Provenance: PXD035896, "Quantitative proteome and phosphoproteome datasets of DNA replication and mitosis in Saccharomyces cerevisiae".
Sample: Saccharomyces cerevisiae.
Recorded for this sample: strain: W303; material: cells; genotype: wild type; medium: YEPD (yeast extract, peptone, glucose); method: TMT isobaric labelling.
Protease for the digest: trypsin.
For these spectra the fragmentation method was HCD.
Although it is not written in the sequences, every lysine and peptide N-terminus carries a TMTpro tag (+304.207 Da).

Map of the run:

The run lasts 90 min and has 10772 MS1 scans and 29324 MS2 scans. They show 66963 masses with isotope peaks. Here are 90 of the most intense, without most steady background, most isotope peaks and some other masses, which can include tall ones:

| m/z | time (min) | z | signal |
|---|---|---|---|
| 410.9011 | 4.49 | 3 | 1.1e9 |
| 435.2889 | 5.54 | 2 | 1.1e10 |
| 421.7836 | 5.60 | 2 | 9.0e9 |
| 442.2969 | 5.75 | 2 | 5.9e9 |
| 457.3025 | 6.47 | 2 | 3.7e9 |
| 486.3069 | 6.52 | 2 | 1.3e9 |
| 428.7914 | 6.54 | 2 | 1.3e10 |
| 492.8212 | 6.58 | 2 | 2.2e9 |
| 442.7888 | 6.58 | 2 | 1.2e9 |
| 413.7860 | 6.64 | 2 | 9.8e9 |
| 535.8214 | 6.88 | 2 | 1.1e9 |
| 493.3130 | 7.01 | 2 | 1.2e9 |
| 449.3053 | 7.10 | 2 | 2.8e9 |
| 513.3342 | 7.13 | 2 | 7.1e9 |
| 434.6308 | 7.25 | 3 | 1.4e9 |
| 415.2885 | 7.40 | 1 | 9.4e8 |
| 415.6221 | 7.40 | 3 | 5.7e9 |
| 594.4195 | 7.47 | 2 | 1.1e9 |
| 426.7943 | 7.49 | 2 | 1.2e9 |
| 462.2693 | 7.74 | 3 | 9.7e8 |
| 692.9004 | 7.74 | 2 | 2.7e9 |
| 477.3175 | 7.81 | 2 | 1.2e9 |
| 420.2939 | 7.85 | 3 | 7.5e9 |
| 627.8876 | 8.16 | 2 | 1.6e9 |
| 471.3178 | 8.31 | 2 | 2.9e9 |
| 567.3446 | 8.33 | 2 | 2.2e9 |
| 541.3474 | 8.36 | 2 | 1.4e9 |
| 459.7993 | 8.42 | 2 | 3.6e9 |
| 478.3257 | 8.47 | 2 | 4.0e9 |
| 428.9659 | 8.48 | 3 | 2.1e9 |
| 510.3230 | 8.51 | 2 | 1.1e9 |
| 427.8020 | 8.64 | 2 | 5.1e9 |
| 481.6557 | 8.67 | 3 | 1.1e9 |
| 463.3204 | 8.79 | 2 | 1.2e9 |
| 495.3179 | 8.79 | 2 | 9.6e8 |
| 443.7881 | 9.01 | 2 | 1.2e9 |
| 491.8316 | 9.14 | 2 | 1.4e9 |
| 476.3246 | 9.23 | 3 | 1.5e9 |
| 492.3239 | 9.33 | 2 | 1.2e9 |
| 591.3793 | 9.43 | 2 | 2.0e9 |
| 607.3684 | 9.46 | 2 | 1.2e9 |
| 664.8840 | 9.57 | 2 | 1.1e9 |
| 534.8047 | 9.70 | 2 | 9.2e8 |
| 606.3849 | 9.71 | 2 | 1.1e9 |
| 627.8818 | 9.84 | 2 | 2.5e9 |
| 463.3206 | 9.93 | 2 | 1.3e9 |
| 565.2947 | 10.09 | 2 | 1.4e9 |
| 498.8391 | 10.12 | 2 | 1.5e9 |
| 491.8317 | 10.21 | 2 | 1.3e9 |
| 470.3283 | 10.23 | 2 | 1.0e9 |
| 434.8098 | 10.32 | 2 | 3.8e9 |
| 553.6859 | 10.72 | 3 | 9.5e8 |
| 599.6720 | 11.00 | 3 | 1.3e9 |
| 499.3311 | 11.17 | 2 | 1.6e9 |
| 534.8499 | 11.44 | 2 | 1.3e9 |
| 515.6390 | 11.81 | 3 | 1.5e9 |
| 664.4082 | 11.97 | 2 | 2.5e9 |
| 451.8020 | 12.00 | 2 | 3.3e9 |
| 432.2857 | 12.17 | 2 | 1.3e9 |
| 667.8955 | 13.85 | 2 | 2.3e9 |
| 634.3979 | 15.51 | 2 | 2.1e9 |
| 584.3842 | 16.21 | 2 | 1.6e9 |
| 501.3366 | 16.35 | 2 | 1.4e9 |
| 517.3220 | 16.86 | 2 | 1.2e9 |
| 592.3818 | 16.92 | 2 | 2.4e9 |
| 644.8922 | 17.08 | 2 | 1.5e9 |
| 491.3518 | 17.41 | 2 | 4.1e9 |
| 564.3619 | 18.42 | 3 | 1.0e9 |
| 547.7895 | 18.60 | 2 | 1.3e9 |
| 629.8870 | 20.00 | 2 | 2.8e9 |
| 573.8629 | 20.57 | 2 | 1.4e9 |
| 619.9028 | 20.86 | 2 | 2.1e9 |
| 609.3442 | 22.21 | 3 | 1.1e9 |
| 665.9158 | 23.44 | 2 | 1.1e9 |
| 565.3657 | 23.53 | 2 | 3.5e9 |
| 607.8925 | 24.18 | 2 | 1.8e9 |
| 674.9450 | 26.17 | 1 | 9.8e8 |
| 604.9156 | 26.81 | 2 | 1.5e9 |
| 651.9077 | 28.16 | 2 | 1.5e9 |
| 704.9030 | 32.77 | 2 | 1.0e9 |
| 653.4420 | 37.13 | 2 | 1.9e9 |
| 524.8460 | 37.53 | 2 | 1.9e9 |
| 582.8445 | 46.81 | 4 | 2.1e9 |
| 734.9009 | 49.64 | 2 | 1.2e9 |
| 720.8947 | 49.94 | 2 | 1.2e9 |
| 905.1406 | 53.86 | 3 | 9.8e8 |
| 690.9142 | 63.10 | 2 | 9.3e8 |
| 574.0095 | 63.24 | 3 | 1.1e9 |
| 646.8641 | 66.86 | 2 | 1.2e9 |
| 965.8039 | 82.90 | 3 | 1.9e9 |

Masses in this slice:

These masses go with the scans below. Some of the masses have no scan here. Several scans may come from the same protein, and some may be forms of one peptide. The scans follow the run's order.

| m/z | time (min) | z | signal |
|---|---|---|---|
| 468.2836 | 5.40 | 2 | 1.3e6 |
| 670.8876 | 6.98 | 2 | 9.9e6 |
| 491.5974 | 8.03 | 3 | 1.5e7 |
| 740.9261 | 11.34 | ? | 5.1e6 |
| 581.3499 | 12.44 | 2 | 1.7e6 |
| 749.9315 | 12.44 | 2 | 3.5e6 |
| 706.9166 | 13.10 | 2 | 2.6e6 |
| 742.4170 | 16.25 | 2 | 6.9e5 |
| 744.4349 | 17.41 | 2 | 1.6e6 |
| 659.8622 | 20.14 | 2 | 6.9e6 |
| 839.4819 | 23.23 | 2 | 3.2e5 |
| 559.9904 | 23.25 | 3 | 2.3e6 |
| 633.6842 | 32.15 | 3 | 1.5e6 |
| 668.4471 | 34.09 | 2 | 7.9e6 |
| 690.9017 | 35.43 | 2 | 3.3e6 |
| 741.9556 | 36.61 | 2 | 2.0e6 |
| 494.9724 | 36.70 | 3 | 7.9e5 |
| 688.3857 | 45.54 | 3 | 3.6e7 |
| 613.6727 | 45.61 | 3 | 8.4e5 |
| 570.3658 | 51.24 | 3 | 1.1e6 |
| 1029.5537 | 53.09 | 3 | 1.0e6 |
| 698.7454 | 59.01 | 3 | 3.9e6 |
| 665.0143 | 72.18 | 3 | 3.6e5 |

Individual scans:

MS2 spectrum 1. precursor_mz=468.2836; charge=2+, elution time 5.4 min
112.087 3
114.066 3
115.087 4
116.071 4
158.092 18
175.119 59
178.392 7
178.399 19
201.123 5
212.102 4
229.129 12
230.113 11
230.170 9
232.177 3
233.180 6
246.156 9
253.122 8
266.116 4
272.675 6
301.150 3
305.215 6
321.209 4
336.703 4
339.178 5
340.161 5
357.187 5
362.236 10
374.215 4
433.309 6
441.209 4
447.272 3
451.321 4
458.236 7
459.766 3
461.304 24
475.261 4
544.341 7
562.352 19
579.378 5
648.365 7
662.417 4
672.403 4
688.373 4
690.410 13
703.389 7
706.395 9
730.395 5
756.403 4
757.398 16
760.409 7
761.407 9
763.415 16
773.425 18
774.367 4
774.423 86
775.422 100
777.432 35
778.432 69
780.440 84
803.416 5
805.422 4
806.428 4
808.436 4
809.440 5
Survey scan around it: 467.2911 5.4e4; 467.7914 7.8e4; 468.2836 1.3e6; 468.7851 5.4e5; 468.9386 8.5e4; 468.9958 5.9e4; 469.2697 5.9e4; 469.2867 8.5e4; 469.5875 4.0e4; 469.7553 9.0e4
Annotation: nothing assigned
Ranking: unidentified

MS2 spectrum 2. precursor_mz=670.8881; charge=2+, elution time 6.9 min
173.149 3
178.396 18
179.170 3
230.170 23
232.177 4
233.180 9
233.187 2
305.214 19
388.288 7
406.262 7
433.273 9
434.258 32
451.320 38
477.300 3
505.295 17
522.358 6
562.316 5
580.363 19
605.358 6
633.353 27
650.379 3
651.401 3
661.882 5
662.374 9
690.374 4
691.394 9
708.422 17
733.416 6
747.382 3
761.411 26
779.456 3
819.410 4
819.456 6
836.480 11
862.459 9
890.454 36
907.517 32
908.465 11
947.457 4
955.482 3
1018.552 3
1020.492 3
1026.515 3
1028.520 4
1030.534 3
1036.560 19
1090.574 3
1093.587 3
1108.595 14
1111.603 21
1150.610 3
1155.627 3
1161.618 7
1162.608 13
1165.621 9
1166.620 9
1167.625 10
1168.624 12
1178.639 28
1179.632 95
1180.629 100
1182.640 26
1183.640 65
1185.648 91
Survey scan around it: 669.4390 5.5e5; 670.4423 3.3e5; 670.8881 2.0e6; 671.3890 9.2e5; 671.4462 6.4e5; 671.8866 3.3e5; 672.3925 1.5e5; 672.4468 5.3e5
Annotation: 451.32 is y1 +K; 522.36 is y2 +A; 836.48 is y5 +ENA; 907.52 is y6 +A; 434.26 is b1 +E; 505.30 is b2 +A; 819.41 is b5 +ENA; 890.45 is b6 +A; 819.46 is y5-NH3; 406.26 is a1; 477.30 is a2; 862.46 is a6; 661.88 is precursor-H2O^2; 662.37 is precursor-NH3^2; 305.21 is whole tag
Ranking:
  EAENAAK [favoured]
Source protein: Asparagine--tRNA ligase, cytoplasmic (DED81, P38707), if the peptide is right

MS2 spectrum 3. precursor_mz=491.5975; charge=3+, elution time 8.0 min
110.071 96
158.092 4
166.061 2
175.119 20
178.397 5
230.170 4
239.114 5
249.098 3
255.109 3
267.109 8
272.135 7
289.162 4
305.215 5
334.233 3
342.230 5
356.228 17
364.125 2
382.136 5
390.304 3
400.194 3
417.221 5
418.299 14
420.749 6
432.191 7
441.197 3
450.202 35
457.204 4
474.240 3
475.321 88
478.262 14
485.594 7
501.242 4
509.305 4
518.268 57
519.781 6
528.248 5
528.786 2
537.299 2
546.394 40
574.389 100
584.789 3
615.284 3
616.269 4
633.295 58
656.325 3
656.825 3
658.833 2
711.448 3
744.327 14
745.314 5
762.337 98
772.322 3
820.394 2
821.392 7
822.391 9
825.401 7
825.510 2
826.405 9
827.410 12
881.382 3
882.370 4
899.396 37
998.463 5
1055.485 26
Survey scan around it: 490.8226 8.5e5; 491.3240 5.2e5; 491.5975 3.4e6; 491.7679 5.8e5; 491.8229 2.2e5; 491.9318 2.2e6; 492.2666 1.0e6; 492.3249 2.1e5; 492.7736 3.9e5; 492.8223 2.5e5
Annotation: 175.12 is y1 +R; 289.16 is y2 +N; 417.22 is y3 +Q; 518.27 is y4 +T; 633.30 is y5 +D; 762.34 is y6 +E; 899.40 is y7 +H; 450.20 is y7^2; 998.46 is y8 +V; 1055.49 is y9 +G; 528.25 is y9^2; 418.30 is b1 +L; 475.32 is b2 +G; 574.39 is b3 +V; 711.45 is b4 +H; 356.23 is b4^2; 420.75 is b5^2 +E; 478.26 is b6^2 +D; 528.79 is b7^2 +T; 158.09 is y1-NH3; 272.14 is y2-NH3; 400.19 is y3-NH3; 501.24 is y4-NH3; 615.28 is y5-H2O; 616.27 is y5-NH3; 744.33 is y6-H2O; 745.31 is y6-NH3; 881.38 is y7-H2O; 882.37 is y7-NH3; 441.20 is y7-H2O^2; 519.78 is b7-H2O^2; 390.30 is a1; 546.39 is a3; 485.59 is precursor-H2O^3; 239.11 is int HE-CO; 249.10 is int HE-H2O; 267.11 is int HE; 364.13 is int HED-H2O; 382.14 is int HED; 110.07 is imm. H; 305.22 is whole tag
Ranking:
  LGVHEDTQNR [secure]
Source protein: ATP-dependent molecular chaperone HSC82 (HSC82, P15108) (or a close relative)

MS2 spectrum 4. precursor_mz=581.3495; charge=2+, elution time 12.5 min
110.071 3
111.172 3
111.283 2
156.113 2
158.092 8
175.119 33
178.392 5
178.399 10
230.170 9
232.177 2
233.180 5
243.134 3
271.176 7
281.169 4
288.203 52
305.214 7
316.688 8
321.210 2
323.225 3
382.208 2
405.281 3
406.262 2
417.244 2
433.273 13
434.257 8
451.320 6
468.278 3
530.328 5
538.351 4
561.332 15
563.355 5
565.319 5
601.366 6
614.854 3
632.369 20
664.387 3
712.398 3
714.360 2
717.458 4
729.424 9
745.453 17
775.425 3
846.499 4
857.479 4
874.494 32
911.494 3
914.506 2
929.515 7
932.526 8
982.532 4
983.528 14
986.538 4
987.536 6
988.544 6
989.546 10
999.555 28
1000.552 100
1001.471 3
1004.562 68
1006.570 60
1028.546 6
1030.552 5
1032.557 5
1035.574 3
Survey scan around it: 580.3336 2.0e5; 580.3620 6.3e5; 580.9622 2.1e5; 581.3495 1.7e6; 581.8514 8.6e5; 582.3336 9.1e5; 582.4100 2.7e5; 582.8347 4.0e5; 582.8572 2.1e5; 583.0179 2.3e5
Annotation: 175.12 is y1 +R; 288.20 is y2 +L; 417.24 is y3 +E; 530.33 is y4 +L; 601.37 is y5 +A; 729.42 is y6 +Q; 433.27 is b1 +Q; 561.33 is b2 +Q; 632.37 is b3 +A; 745.45 is b4 +L; 874.49 is b5 +E; 158.09 is y1-NH3; 271.18 is y2-NH3; 712.40 is y6-NH3; 405.28 is a1; 717.46 is a4; 846.50 is a5; 305.21 is whole tag
Ranking:
  QQALELR [secure]
Source protein: Heat shock protein 104 (HSP104, P31539)

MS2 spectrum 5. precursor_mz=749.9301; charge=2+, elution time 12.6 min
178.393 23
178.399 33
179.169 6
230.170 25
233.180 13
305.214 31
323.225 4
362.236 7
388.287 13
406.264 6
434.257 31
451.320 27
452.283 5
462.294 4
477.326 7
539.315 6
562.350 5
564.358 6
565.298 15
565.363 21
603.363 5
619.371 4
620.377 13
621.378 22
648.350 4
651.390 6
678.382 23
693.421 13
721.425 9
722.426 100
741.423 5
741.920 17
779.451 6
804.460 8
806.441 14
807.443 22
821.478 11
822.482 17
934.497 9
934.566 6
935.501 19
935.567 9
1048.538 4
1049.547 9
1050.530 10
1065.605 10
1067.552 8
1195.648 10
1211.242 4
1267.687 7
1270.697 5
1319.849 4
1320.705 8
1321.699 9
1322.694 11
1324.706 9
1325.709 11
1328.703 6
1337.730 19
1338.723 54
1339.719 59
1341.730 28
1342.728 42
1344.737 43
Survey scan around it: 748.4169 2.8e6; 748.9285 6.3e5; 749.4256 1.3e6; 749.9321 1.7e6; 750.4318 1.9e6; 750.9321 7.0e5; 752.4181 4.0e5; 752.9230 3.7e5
Annotation: 451.32 is y1 +K; 565.36 is y2 +N; 693.42 is y3 +Q; 821.48 is y4 +Q; 934.57 is y5 +L; 1065.61 is y6 +M; 434.26 is b1 +E; 565.30 is b2 +M; 678.38 is b3 +L; 806.44 is b4 +Q; 934.50 is b5 +Q; 1048.54 is b6 +N; 804.46 is y4-NH3; 406.26 is a1; 741.42 is precursor-NH3^2; 305.21 is whole tag
Ranking:
  EMLQQNK [secure]
Source protein: ATP-dependent molecular chaperone HSC82 (HSC82, P15108) (or a close relative)

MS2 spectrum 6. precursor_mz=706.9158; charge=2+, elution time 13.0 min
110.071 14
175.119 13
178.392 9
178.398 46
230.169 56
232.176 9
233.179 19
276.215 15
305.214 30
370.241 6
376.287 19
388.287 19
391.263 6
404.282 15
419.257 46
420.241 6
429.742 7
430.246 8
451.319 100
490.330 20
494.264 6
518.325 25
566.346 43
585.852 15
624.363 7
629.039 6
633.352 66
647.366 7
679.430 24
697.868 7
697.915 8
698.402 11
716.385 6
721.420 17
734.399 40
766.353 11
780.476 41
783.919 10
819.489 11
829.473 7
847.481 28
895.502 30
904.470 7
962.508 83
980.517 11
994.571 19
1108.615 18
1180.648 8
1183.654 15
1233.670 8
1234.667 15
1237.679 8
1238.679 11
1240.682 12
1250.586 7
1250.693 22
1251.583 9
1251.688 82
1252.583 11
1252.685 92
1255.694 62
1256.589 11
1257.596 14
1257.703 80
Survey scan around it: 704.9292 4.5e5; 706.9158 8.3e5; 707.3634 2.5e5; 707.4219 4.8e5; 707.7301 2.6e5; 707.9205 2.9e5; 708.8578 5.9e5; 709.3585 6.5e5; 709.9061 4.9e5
Annotation: 451.32 is y1 +K; 566.35 is y2 +D; 679.43 is y3 +I; 780.48 is y4 +T; 895.50 is y5 +D; 994.57 is y6 +V; 419.26 is b1 +N; 518.33 is b2 +V; 633.35 is b3 +D; 734.40 is b4 +T; 847.48 is b5 +I; 962.51 is b6 +D; 716.39 is b4-H2O; 829.47 is b5-H2O; 391.26 is a1; 490.33 is a2; 819.49 is a5; 697.92 is precursor-H2O^2; 698.40 is precursor-NH3^2; 305.21 is whole tag
Ranking:
  NVDTIDK [secure]
Source protein: Protein PAL1 (PAL1, Q05518) (or a close relative)

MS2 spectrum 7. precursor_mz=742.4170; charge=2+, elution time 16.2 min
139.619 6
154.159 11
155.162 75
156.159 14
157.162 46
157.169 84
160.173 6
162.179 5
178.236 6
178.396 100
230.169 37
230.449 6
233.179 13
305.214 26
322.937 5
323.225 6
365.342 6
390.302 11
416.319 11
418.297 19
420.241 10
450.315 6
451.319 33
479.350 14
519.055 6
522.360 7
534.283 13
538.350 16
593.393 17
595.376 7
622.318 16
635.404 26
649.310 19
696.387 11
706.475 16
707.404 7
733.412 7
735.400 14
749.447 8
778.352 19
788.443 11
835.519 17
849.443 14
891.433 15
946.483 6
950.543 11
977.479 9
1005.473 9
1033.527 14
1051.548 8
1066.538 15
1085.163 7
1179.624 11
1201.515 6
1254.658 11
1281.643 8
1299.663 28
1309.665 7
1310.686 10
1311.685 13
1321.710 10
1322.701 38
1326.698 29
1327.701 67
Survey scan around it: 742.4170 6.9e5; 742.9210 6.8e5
Annotation: 451.32 is y1 +K; 538.35 is y2 +S; 788.44 is y4 +SY; 1066.54 is y6 +YD; 418.30 is b1 +I; 696.39 is b3 +YD; 946.48 is b5 +SY; 390.30 is a1; 733.41 is precursor-H2O^2; 305.21 is whole tag
Ranking:
  IYDSYSK [probable]
Source protein: Asparagine--tRNA ligase, cytoplasmic (DED81, P38707)

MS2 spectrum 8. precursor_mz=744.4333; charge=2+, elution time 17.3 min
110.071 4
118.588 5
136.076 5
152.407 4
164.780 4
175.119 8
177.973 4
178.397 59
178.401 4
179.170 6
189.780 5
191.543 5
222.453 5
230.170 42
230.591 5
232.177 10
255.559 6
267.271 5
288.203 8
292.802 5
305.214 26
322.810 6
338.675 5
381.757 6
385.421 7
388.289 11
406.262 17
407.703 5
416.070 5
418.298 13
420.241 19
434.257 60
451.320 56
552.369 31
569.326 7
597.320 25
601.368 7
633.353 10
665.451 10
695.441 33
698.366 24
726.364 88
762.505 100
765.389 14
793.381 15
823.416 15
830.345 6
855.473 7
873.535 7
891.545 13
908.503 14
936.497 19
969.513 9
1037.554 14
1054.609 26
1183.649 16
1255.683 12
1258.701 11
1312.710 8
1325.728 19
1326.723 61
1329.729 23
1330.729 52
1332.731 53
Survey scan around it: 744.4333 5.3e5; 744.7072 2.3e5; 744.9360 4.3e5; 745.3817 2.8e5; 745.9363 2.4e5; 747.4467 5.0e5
Annotation: 451.32 is y1 +K; 552.37 is y2 +T; 665.45 is y3 +L; 762.51 is y4 +P; 381.76 is y4^2; 891.55 is y5 +E; 1054.61 is y6 +Y; 434.26 is b1 +E; 597.32 is b2 +Y; 726.36 is b3 +E; 823.42 is b4 +P; 936.50 is b5 +L; 1037.55 is b6 +T; 873.54 is y5-H2O; 406.26 is a1; 569.33 is a2; 698.37 is a3; 908.50 is a5; 136.08 is imm. Y; 305.21 is whole tag
Ranking:
  EYEPLTK [secure]
Source protein: ATP-dependent molecular chaperone HSC82 (HSC82, P15108) (or a close relative)

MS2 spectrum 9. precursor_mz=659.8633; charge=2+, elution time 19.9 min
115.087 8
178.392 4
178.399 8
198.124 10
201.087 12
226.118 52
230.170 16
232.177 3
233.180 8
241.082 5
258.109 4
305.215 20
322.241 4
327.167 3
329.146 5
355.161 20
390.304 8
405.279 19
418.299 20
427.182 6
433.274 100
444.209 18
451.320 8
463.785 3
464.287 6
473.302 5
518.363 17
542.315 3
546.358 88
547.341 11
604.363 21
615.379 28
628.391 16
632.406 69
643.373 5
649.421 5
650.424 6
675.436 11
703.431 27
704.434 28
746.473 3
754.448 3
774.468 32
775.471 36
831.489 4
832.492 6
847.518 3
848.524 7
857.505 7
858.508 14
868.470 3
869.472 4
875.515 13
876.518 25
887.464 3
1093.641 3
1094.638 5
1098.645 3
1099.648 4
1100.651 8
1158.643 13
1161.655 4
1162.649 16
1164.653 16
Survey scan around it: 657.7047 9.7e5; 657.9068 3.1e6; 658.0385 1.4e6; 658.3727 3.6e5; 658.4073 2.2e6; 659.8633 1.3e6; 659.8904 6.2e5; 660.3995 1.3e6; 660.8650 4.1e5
Annotation: 444.21 is y4; 418.30 is b1 +I; 547.34 is b2 +E; 604.36 is b3 +G; 703.43 is b4 +V; 774.47 is b5 +A; 875.52 is b6 +T; 201.09 is y2-H2O; 329.15 is y3-H2O; 427.18 is y4-NH3; 857.51 is b6-H2O; 390.30 is a1; 675.44 is a4; 746.47 is a5; 847.52 is a6; 305.22 is whole tag
Ranking:
  IEGVATPQEA [secure]
Source protein: Large ribosomal subunit protein eL33B (RPL33B, P41056)

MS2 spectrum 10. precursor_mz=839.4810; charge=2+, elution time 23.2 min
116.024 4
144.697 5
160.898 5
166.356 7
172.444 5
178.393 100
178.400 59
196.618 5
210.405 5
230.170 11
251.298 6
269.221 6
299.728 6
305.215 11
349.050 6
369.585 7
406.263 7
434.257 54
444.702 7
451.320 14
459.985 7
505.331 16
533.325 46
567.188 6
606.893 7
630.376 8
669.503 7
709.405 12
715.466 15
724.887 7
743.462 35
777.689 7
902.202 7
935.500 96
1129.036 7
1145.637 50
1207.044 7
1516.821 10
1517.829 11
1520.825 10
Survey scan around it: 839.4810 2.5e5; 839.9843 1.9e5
Annotation: 451.32 is y1 +K; 709.41 is y3 +EE; 935.50 is y5 +PE; 1145.64 is y7 +PI; 434.26 is b1 +E; 533.33 is b2 +V; 630.38 is b3 +P; 743.46 is b4 +I; 406.26 is a1; 505.33 is a2; 715.47 is a4; 305.22 is whole tag
Ranking:
  EVPIPEEEK [secure]
Source protein: ATP-dependent molecular chaperone HSC82 (HSC82, P15108) (or a close relative)

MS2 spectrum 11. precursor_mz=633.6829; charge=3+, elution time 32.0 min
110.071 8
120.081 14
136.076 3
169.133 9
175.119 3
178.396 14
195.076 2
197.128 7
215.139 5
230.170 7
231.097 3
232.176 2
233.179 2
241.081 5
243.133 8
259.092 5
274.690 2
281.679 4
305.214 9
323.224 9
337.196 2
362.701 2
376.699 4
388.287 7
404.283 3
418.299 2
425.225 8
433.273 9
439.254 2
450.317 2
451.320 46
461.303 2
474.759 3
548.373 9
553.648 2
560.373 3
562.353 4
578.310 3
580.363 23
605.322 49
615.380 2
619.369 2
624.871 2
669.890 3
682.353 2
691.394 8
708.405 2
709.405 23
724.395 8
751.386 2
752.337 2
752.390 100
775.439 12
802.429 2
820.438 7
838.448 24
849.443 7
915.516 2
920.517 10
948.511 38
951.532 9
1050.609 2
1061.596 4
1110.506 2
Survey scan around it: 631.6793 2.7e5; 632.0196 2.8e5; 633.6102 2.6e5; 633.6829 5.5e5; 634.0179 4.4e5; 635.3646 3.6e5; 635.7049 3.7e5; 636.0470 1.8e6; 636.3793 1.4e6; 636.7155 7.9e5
Annotation: 451.32 is y1 +K; 580.36 is y2 +E; 709.41 is y3 +E; 838.45 is y4 +E; 951.53 is y5 +I; 1050.61 is y6 +V; 433.27 is b1 +Q; 605.32 is b3 +GD; 752.39 is b4 +F; 849.44 is b5 +P; 948.51 is b6 +V; 1061.60 is b7 +I; 562.35 is y2-H2O; 281.68 is y2-H2O^2; 691.39 is y3-H2O; 820.44 is y4-H2O; 724.40 is a4; 920.52 is a6; 169.13 is int PV-CO; 197.13 is int PV; 215.14 is int IE-CO; 231.10 is int EE-CO; 241.08 is int EE-H2O; 243.13 is int IE; 259.09 is int EE; 439.25 is int PVIE; 120.08 is imm. F; 305.21 is whole tag
Ranking:
  QGDFPVIEEEK [secure]
Source protein: Peptide transporter PTR2 (PTR2, P32901)

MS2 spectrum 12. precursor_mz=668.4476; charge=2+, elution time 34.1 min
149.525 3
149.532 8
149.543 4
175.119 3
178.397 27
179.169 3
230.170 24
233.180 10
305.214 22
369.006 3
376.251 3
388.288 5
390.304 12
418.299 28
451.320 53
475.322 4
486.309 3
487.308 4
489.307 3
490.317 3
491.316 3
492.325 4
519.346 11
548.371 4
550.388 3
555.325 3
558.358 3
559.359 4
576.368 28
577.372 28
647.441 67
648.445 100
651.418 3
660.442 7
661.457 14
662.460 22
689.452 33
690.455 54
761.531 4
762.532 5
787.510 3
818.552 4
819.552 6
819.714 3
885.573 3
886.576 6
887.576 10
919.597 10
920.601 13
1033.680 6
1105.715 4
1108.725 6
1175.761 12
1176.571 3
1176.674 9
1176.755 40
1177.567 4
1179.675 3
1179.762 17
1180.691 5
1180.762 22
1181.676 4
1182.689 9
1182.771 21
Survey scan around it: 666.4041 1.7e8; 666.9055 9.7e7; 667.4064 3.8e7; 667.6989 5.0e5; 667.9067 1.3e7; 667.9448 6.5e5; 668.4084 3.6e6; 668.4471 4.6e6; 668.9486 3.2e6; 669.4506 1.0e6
Annotation: 451.32 is y1 +K; 550.39 is y2 +V; 647.44 is y3 +P; 418.30 is b1 +L; 519.35 is b2 +T; 576.37 is b3 +G; 689.45 is b4 +I; 885.57 is b6 +PV; 558.36 is b3-H2O; 390.30 is a1; 548.37 is a3; 661.46 is a4; 305.21 is whole tag
Ranking:
  LTGIPVK [probable]
Source protein: Heat shock protein 104 (HSP104, P31539)

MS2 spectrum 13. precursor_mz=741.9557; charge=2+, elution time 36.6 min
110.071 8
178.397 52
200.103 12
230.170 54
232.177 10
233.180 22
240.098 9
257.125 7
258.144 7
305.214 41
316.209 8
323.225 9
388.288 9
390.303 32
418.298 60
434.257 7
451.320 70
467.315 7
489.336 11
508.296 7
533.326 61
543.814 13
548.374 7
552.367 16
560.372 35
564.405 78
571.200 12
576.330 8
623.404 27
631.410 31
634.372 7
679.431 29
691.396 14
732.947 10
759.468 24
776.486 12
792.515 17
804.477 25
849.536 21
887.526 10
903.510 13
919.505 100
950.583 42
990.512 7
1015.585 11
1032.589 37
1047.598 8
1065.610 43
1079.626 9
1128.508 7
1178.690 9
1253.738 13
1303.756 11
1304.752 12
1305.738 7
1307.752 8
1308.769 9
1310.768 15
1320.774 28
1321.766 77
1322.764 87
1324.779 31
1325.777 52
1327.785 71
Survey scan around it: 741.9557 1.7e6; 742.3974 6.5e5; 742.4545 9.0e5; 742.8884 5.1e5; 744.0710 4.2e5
Annotation: 451.32 is y1 +K; 564.41 is y2 +L; 679.43 is y3 +D; 792.52 is y4 +L; 849.54 is y5 +G; 950.58 is y6 +T; 1065.61 is y7 +D; 418.30 is b1 +I; 533.33 is b2 +D; 634.37 is b3 +T; 691.40 is b4 +G; 804.48 is b5 +L; 919.51 is b6 +D; 1032.59 is b7 +L; 1047.60 is y7-H2O; 390.30 is a1; 776.49 is a5; 732.95 is precursor-H2O^2; 305.21 is whole tag
Ranking:
  IDTGLDLK [secure]
Source protein: Monoglyceride lipase (YJU3, P28321)

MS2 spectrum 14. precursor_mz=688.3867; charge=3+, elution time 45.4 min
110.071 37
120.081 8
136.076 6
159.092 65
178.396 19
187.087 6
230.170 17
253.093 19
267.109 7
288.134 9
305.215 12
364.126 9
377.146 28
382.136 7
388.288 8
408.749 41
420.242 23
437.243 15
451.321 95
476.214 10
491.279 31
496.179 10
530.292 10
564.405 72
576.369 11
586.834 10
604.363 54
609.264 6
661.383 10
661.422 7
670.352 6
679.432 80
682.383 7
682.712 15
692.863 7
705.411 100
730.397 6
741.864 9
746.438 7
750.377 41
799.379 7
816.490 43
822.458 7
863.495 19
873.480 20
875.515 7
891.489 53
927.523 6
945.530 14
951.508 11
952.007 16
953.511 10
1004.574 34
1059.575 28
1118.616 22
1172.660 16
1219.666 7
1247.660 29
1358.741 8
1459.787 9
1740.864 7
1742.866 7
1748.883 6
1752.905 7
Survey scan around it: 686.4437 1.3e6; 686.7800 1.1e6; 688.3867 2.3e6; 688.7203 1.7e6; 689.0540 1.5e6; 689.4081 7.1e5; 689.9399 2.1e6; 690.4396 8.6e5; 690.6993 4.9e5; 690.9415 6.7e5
Annotation: 451.32 is y1 +K; 564.41 is y2 +I; 679.43 is y3 +D; 816.49 is y4 +H; 408.75 is y4^2; 945.53 is y5 +E; 1059.58 is y6 +N; 530.29 is y6^2; 1172.66 is y7 +L; 586.83 is y7^2; 1358.74 is y8 +W; 1459.79 is y9 +T; 730.40 is y9^2; 822.46 is y11^2 +AI; 420.24 is b1 +D; 491.28 is b2 +A; 604.36 is b3 +I; 705.41 is b4 +T; 891.49 is b5 +W; 1004.57 is b6 +L; 1118.62 is b7 +N; 1247.66 is b8 +E; 692.86 is b9^2 +H; 750.38 is b10^2 +D; 661.42 is y3-H2O; 927.52 is y5-H2O; 873.48 is b5-H2O; 741.86 is b10-NH3^2; 576.37 is a3; 863.50 is a5; 1219.67 is a8; 682.38 is precursor-H2O^3; 682.71 is precursor-NH3^3; 253.09 is int HD; 267.11 is int EH; 288.13 is int TW; 364.13 is int EHD-H2O; 382.14 is int EHD; 496.18 is int NEHD; 110.07 is imm. H; 159.09 is imm. W; 305.22 is whole tag
Ranking:
  DAITWLNEHDIK [secure]
Source protein: Asparagine--tRNA ligase, cytoplasmic (DED81, P38707)

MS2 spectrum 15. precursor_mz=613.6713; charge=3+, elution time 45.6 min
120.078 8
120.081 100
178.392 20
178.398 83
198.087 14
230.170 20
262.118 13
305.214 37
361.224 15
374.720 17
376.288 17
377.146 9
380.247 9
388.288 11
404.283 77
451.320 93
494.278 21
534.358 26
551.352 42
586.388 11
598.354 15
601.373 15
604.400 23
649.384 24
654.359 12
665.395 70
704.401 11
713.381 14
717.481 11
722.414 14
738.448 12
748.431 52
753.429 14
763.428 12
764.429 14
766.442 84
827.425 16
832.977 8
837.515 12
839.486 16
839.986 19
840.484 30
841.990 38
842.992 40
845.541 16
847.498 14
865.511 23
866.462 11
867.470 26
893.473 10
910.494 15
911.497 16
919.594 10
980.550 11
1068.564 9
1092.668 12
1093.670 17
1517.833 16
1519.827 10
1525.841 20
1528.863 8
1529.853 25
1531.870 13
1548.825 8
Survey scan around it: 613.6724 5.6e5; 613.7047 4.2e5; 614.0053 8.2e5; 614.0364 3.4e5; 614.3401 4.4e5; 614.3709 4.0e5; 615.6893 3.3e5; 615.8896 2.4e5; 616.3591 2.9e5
Annotation: 451.32 is y1 +K; 598.35 is y2 +M[Oxidation]; 713.38 is y3 +D; 827.43 is y4 +N; 404.28 is b1 +V; 551.35 is b2 +F; 665.40 is b3 +N; 766.44 is b4 +T; 865.51 is b5 +V; 534.36 is y2-CH4SO; 649.38 is y3-CH4SO; 763.43 is y4-CH4SO; 910.49 is y5-CH4SO; 748.43 is b4-H2O; 847.50 is b5-H2O; 376.29 is a1; 738.45 is a4; 837.52 is a5; 262.12 is int FN; 377.15 is int FND; 120.08 is imm. F; 305.21 is whole tag; 911.50 is y5-CH4SO 13C
Ranking:
  VFNTVFNDM[Oxidation]K [secure]
Source protein: Monoglyceride lipase (YJU3, P28321)

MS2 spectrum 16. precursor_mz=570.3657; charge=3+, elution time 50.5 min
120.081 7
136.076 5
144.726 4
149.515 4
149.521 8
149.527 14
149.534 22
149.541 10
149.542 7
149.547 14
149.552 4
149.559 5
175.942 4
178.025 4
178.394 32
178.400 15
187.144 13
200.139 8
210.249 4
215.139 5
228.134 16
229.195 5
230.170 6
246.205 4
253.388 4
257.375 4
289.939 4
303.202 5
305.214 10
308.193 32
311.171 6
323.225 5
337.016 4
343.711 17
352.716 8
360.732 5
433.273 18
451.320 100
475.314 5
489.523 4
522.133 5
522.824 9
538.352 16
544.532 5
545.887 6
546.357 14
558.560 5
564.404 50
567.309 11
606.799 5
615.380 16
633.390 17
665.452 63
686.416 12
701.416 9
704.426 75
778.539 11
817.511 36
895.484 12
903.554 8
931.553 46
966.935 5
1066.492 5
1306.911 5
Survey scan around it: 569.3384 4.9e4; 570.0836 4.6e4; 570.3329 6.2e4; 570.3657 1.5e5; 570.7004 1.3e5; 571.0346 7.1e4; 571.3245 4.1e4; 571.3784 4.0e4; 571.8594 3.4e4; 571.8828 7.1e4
Annotation: 451.32 is y1 +K; 564.40 is y2 +I; 665.45 is y3 +T; 778.54 is y4 +I; 433.27 is b1 +Q; 546.36 is b2 +L; 633.39 is b3 +S; 704.43 is b4 +A; 817.51 is b5 +L; 931.55 is b6 +N; 615.38 is b3-H2O; 686.42 is b4-H2O; 903.55 is a6; 187.14 is int IT-CO; 200.14 is int LN-CO; 215.14 is int IT; 228.13 is int LN; 305.21 is whole tag
Ranking:
  QLSALNITIK [secure]
Source protein: Asparagine--tRNA ligase, cytoplasmic (DED81, P38707)

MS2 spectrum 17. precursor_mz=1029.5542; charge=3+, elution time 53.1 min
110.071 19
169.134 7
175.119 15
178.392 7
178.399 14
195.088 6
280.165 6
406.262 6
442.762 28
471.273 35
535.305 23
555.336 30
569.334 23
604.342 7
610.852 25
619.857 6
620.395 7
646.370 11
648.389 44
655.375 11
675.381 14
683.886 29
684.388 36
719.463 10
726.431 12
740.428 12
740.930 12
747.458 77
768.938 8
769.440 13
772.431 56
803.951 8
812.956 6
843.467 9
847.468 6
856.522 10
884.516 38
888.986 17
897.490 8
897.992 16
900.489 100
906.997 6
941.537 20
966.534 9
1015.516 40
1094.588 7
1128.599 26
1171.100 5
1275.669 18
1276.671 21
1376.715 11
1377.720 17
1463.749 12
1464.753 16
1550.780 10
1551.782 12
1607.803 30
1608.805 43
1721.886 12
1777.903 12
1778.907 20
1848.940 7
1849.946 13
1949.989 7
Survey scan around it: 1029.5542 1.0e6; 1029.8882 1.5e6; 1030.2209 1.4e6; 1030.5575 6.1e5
Annotation: 175.12 is y1 +R; 604.34 is y6; 675.38 is y7 +A; 772.43 is y8 +P; 843.47 is y9 +A; 900.49 is y10 +G; 1015.52 is y11 +D; 1128.60 is y12 +L; 1275.67 is y13 +F; 1376.72 is y14 +T; 1463.75 is y15 +S; 1550.78 is y16 +S; 1607.80 is y17 +G; 1777.90 is y19 +GL; 1848.94 is y20 +A; 1949.99 is y21 +T; 1276.67 is y27^2; 406.26 is b1 +T; 535.31 is b2 +E; 648.39 is b3 +L; 747.46 is b4 +V; 884.52 is b5 +H; 442.76 is b5^2; 941.54 is b6 +G; 471.27 is b6^2; 569.33 is b8^2 +PV; 619.86 is b9^2 +T; 655.38 is b10^2 +A; 683.89 is b11^2 +G; 740.43 is b12^2 +L; 768.94 is b13^2 +G; 610.85 is b9-H2O^2; 646.37 is b10-H2O^2; 897.49 is b16-H2O^2; 620.40 is a3; 719.46 is a4; 856.52 is a5; 195.09 is int HG; 110.07 is imm. H; 684.39 is b11^2 13C; 740.93 is b12^2 13C; 769.44 is b13^2 13C; 1377.72 is y14 13C; 1464.75 is y15 13C; 1551.78 is y16 13C; 1608.81 is y17 13C; 1778.91 is y19 13C; 1849.95 is y20 13C
Ranking:
  TELVHGPVTAGLGSSTFLDGAPASSAAIR [secure]
Source protein: Protein PAL1 (PAL1, Q05518)

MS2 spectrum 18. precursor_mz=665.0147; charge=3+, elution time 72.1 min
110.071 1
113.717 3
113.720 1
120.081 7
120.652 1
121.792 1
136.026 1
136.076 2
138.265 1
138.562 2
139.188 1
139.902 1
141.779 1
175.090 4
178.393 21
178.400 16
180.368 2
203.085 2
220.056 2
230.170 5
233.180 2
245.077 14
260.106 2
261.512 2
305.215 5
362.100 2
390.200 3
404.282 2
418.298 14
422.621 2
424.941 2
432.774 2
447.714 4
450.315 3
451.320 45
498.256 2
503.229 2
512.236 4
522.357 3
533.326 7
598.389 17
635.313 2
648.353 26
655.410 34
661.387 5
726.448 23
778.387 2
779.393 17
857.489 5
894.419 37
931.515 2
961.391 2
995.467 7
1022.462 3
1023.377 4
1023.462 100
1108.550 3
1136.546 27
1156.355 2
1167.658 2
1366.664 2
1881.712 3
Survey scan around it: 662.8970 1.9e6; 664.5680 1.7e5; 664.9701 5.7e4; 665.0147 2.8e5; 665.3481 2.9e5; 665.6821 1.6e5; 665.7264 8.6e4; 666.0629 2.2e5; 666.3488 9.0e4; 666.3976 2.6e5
Annotation: 451.32 is y1 +K; 598.39 is y2 +F; 655.41 is y3 +G; 726.45 is y4 +A; 857.49 is y5 +M; 418.30 is b1 +I; 533.33 is b2 +D; 648.35 is b3 +D; 779.39 is b4 +M; 894.42 is b5 +D; 1023.46 is b6 +E; 1136.55 is b7 +L; 995.47 is a6; 1108.55 is a7; 175.09 is int MA-CO; 203.09 is int MA; 245.08 is int DE; 260.11 is int MAG; 362.10 is int DDM; 120.08 is imm. F; 305.22 is whole tag
Ranking:
  IDDMDELMAGFK [secure]
Source protein: Asparagine--tRNA ligase, cytoplasmic (DED81, P38707)

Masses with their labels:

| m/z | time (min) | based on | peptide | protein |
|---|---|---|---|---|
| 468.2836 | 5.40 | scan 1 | not assigned | - |
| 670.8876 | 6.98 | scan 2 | EAENAAK (uncertain) | DED81, if the peptide is right |
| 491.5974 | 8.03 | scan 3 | LGVHEDTQNR | HSC82 (or a close relative) |
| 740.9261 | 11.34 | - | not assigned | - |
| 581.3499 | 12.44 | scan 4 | QQALELR | HSP104 |
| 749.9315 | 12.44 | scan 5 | EMLQQNK | HSC82 (or a close relative) |
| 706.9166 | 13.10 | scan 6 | NVDTIDK | PAL1 (or a close relative) |
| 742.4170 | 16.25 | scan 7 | IYDSYSK | DED81 |
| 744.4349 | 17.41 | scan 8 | EYEPLTK | HSC82 (or a close relative) |
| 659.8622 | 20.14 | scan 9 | IEGVATPQEA | RPL33B |
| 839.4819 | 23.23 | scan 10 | EVPIPEEEK | HSC82 (or a close relative) |
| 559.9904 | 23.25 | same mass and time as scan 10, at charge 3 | EVPIPEEEK | HSC82 (or a close relative) |
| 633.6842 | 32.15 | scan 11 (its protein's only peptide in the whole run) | QGDFPVIEEEK | PTR2 (rests on one peptide) |
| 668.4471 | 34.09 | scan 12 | LTGIPVK | HSP104 |
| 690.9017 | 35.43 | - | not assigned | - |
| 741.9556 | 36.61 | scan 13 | IDTGLDLK | YJU3 |
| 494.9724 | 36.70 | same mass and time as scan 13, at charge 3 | IDTGLDLK | YJU3 |
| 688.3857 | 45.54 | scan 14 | DAITWLNEHDIK | DED81 |
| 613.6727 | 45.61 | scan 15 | VFNTVFNDM[Oxidation]K | YJU3 |
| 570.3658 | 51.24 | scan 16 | QLSALNITIK | DED81 |
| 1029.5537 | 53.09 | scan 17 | TELVHGPVTAGLGSSTFLDGAPASSAAIR | PAL1 |
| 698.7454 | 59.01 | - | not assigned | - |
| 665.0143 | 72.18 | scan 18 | IDDMDELMAGFK | DED81 |

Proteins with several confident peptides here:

- Scans 3, 5, 8 and 10: 4 peptides of ATP-dependent molecular chaperone HSC82 (HSC82, P15108). These scans cover residues 216-224, 377-383, 423-432 and 542-548 of its 705 residues. Each could also come from a close relative.
- Scans 4 and 12: 2 peptides of Heat shock protein 104 (HSP104, P31539). These scans cover residues 142-148 and 553-559 of its 908 residues.
- Scans 6 and 17: 2 peptides of Protein PAL1 (PAL1, Q05518). These scans cover residues 234-240 and 343-371 of its 499 residues. 1 of the peptides could also come from a close relative.
- Scans 7, 14, 16 and 18: 4 peptides of Asparagine--tRNA ligase, cytoplasmic (DED81, P38707). These scans cover residues 99-108, 121-127, 401-412 and 485-496 of its 554 residues. Scan 2 may belong here too.
- Scans 13 and 15: 2 peptides of Monoglyceride lipase (YJU3, P28321). These scans cover residues 180-187 and 291-300 of its 313 residues.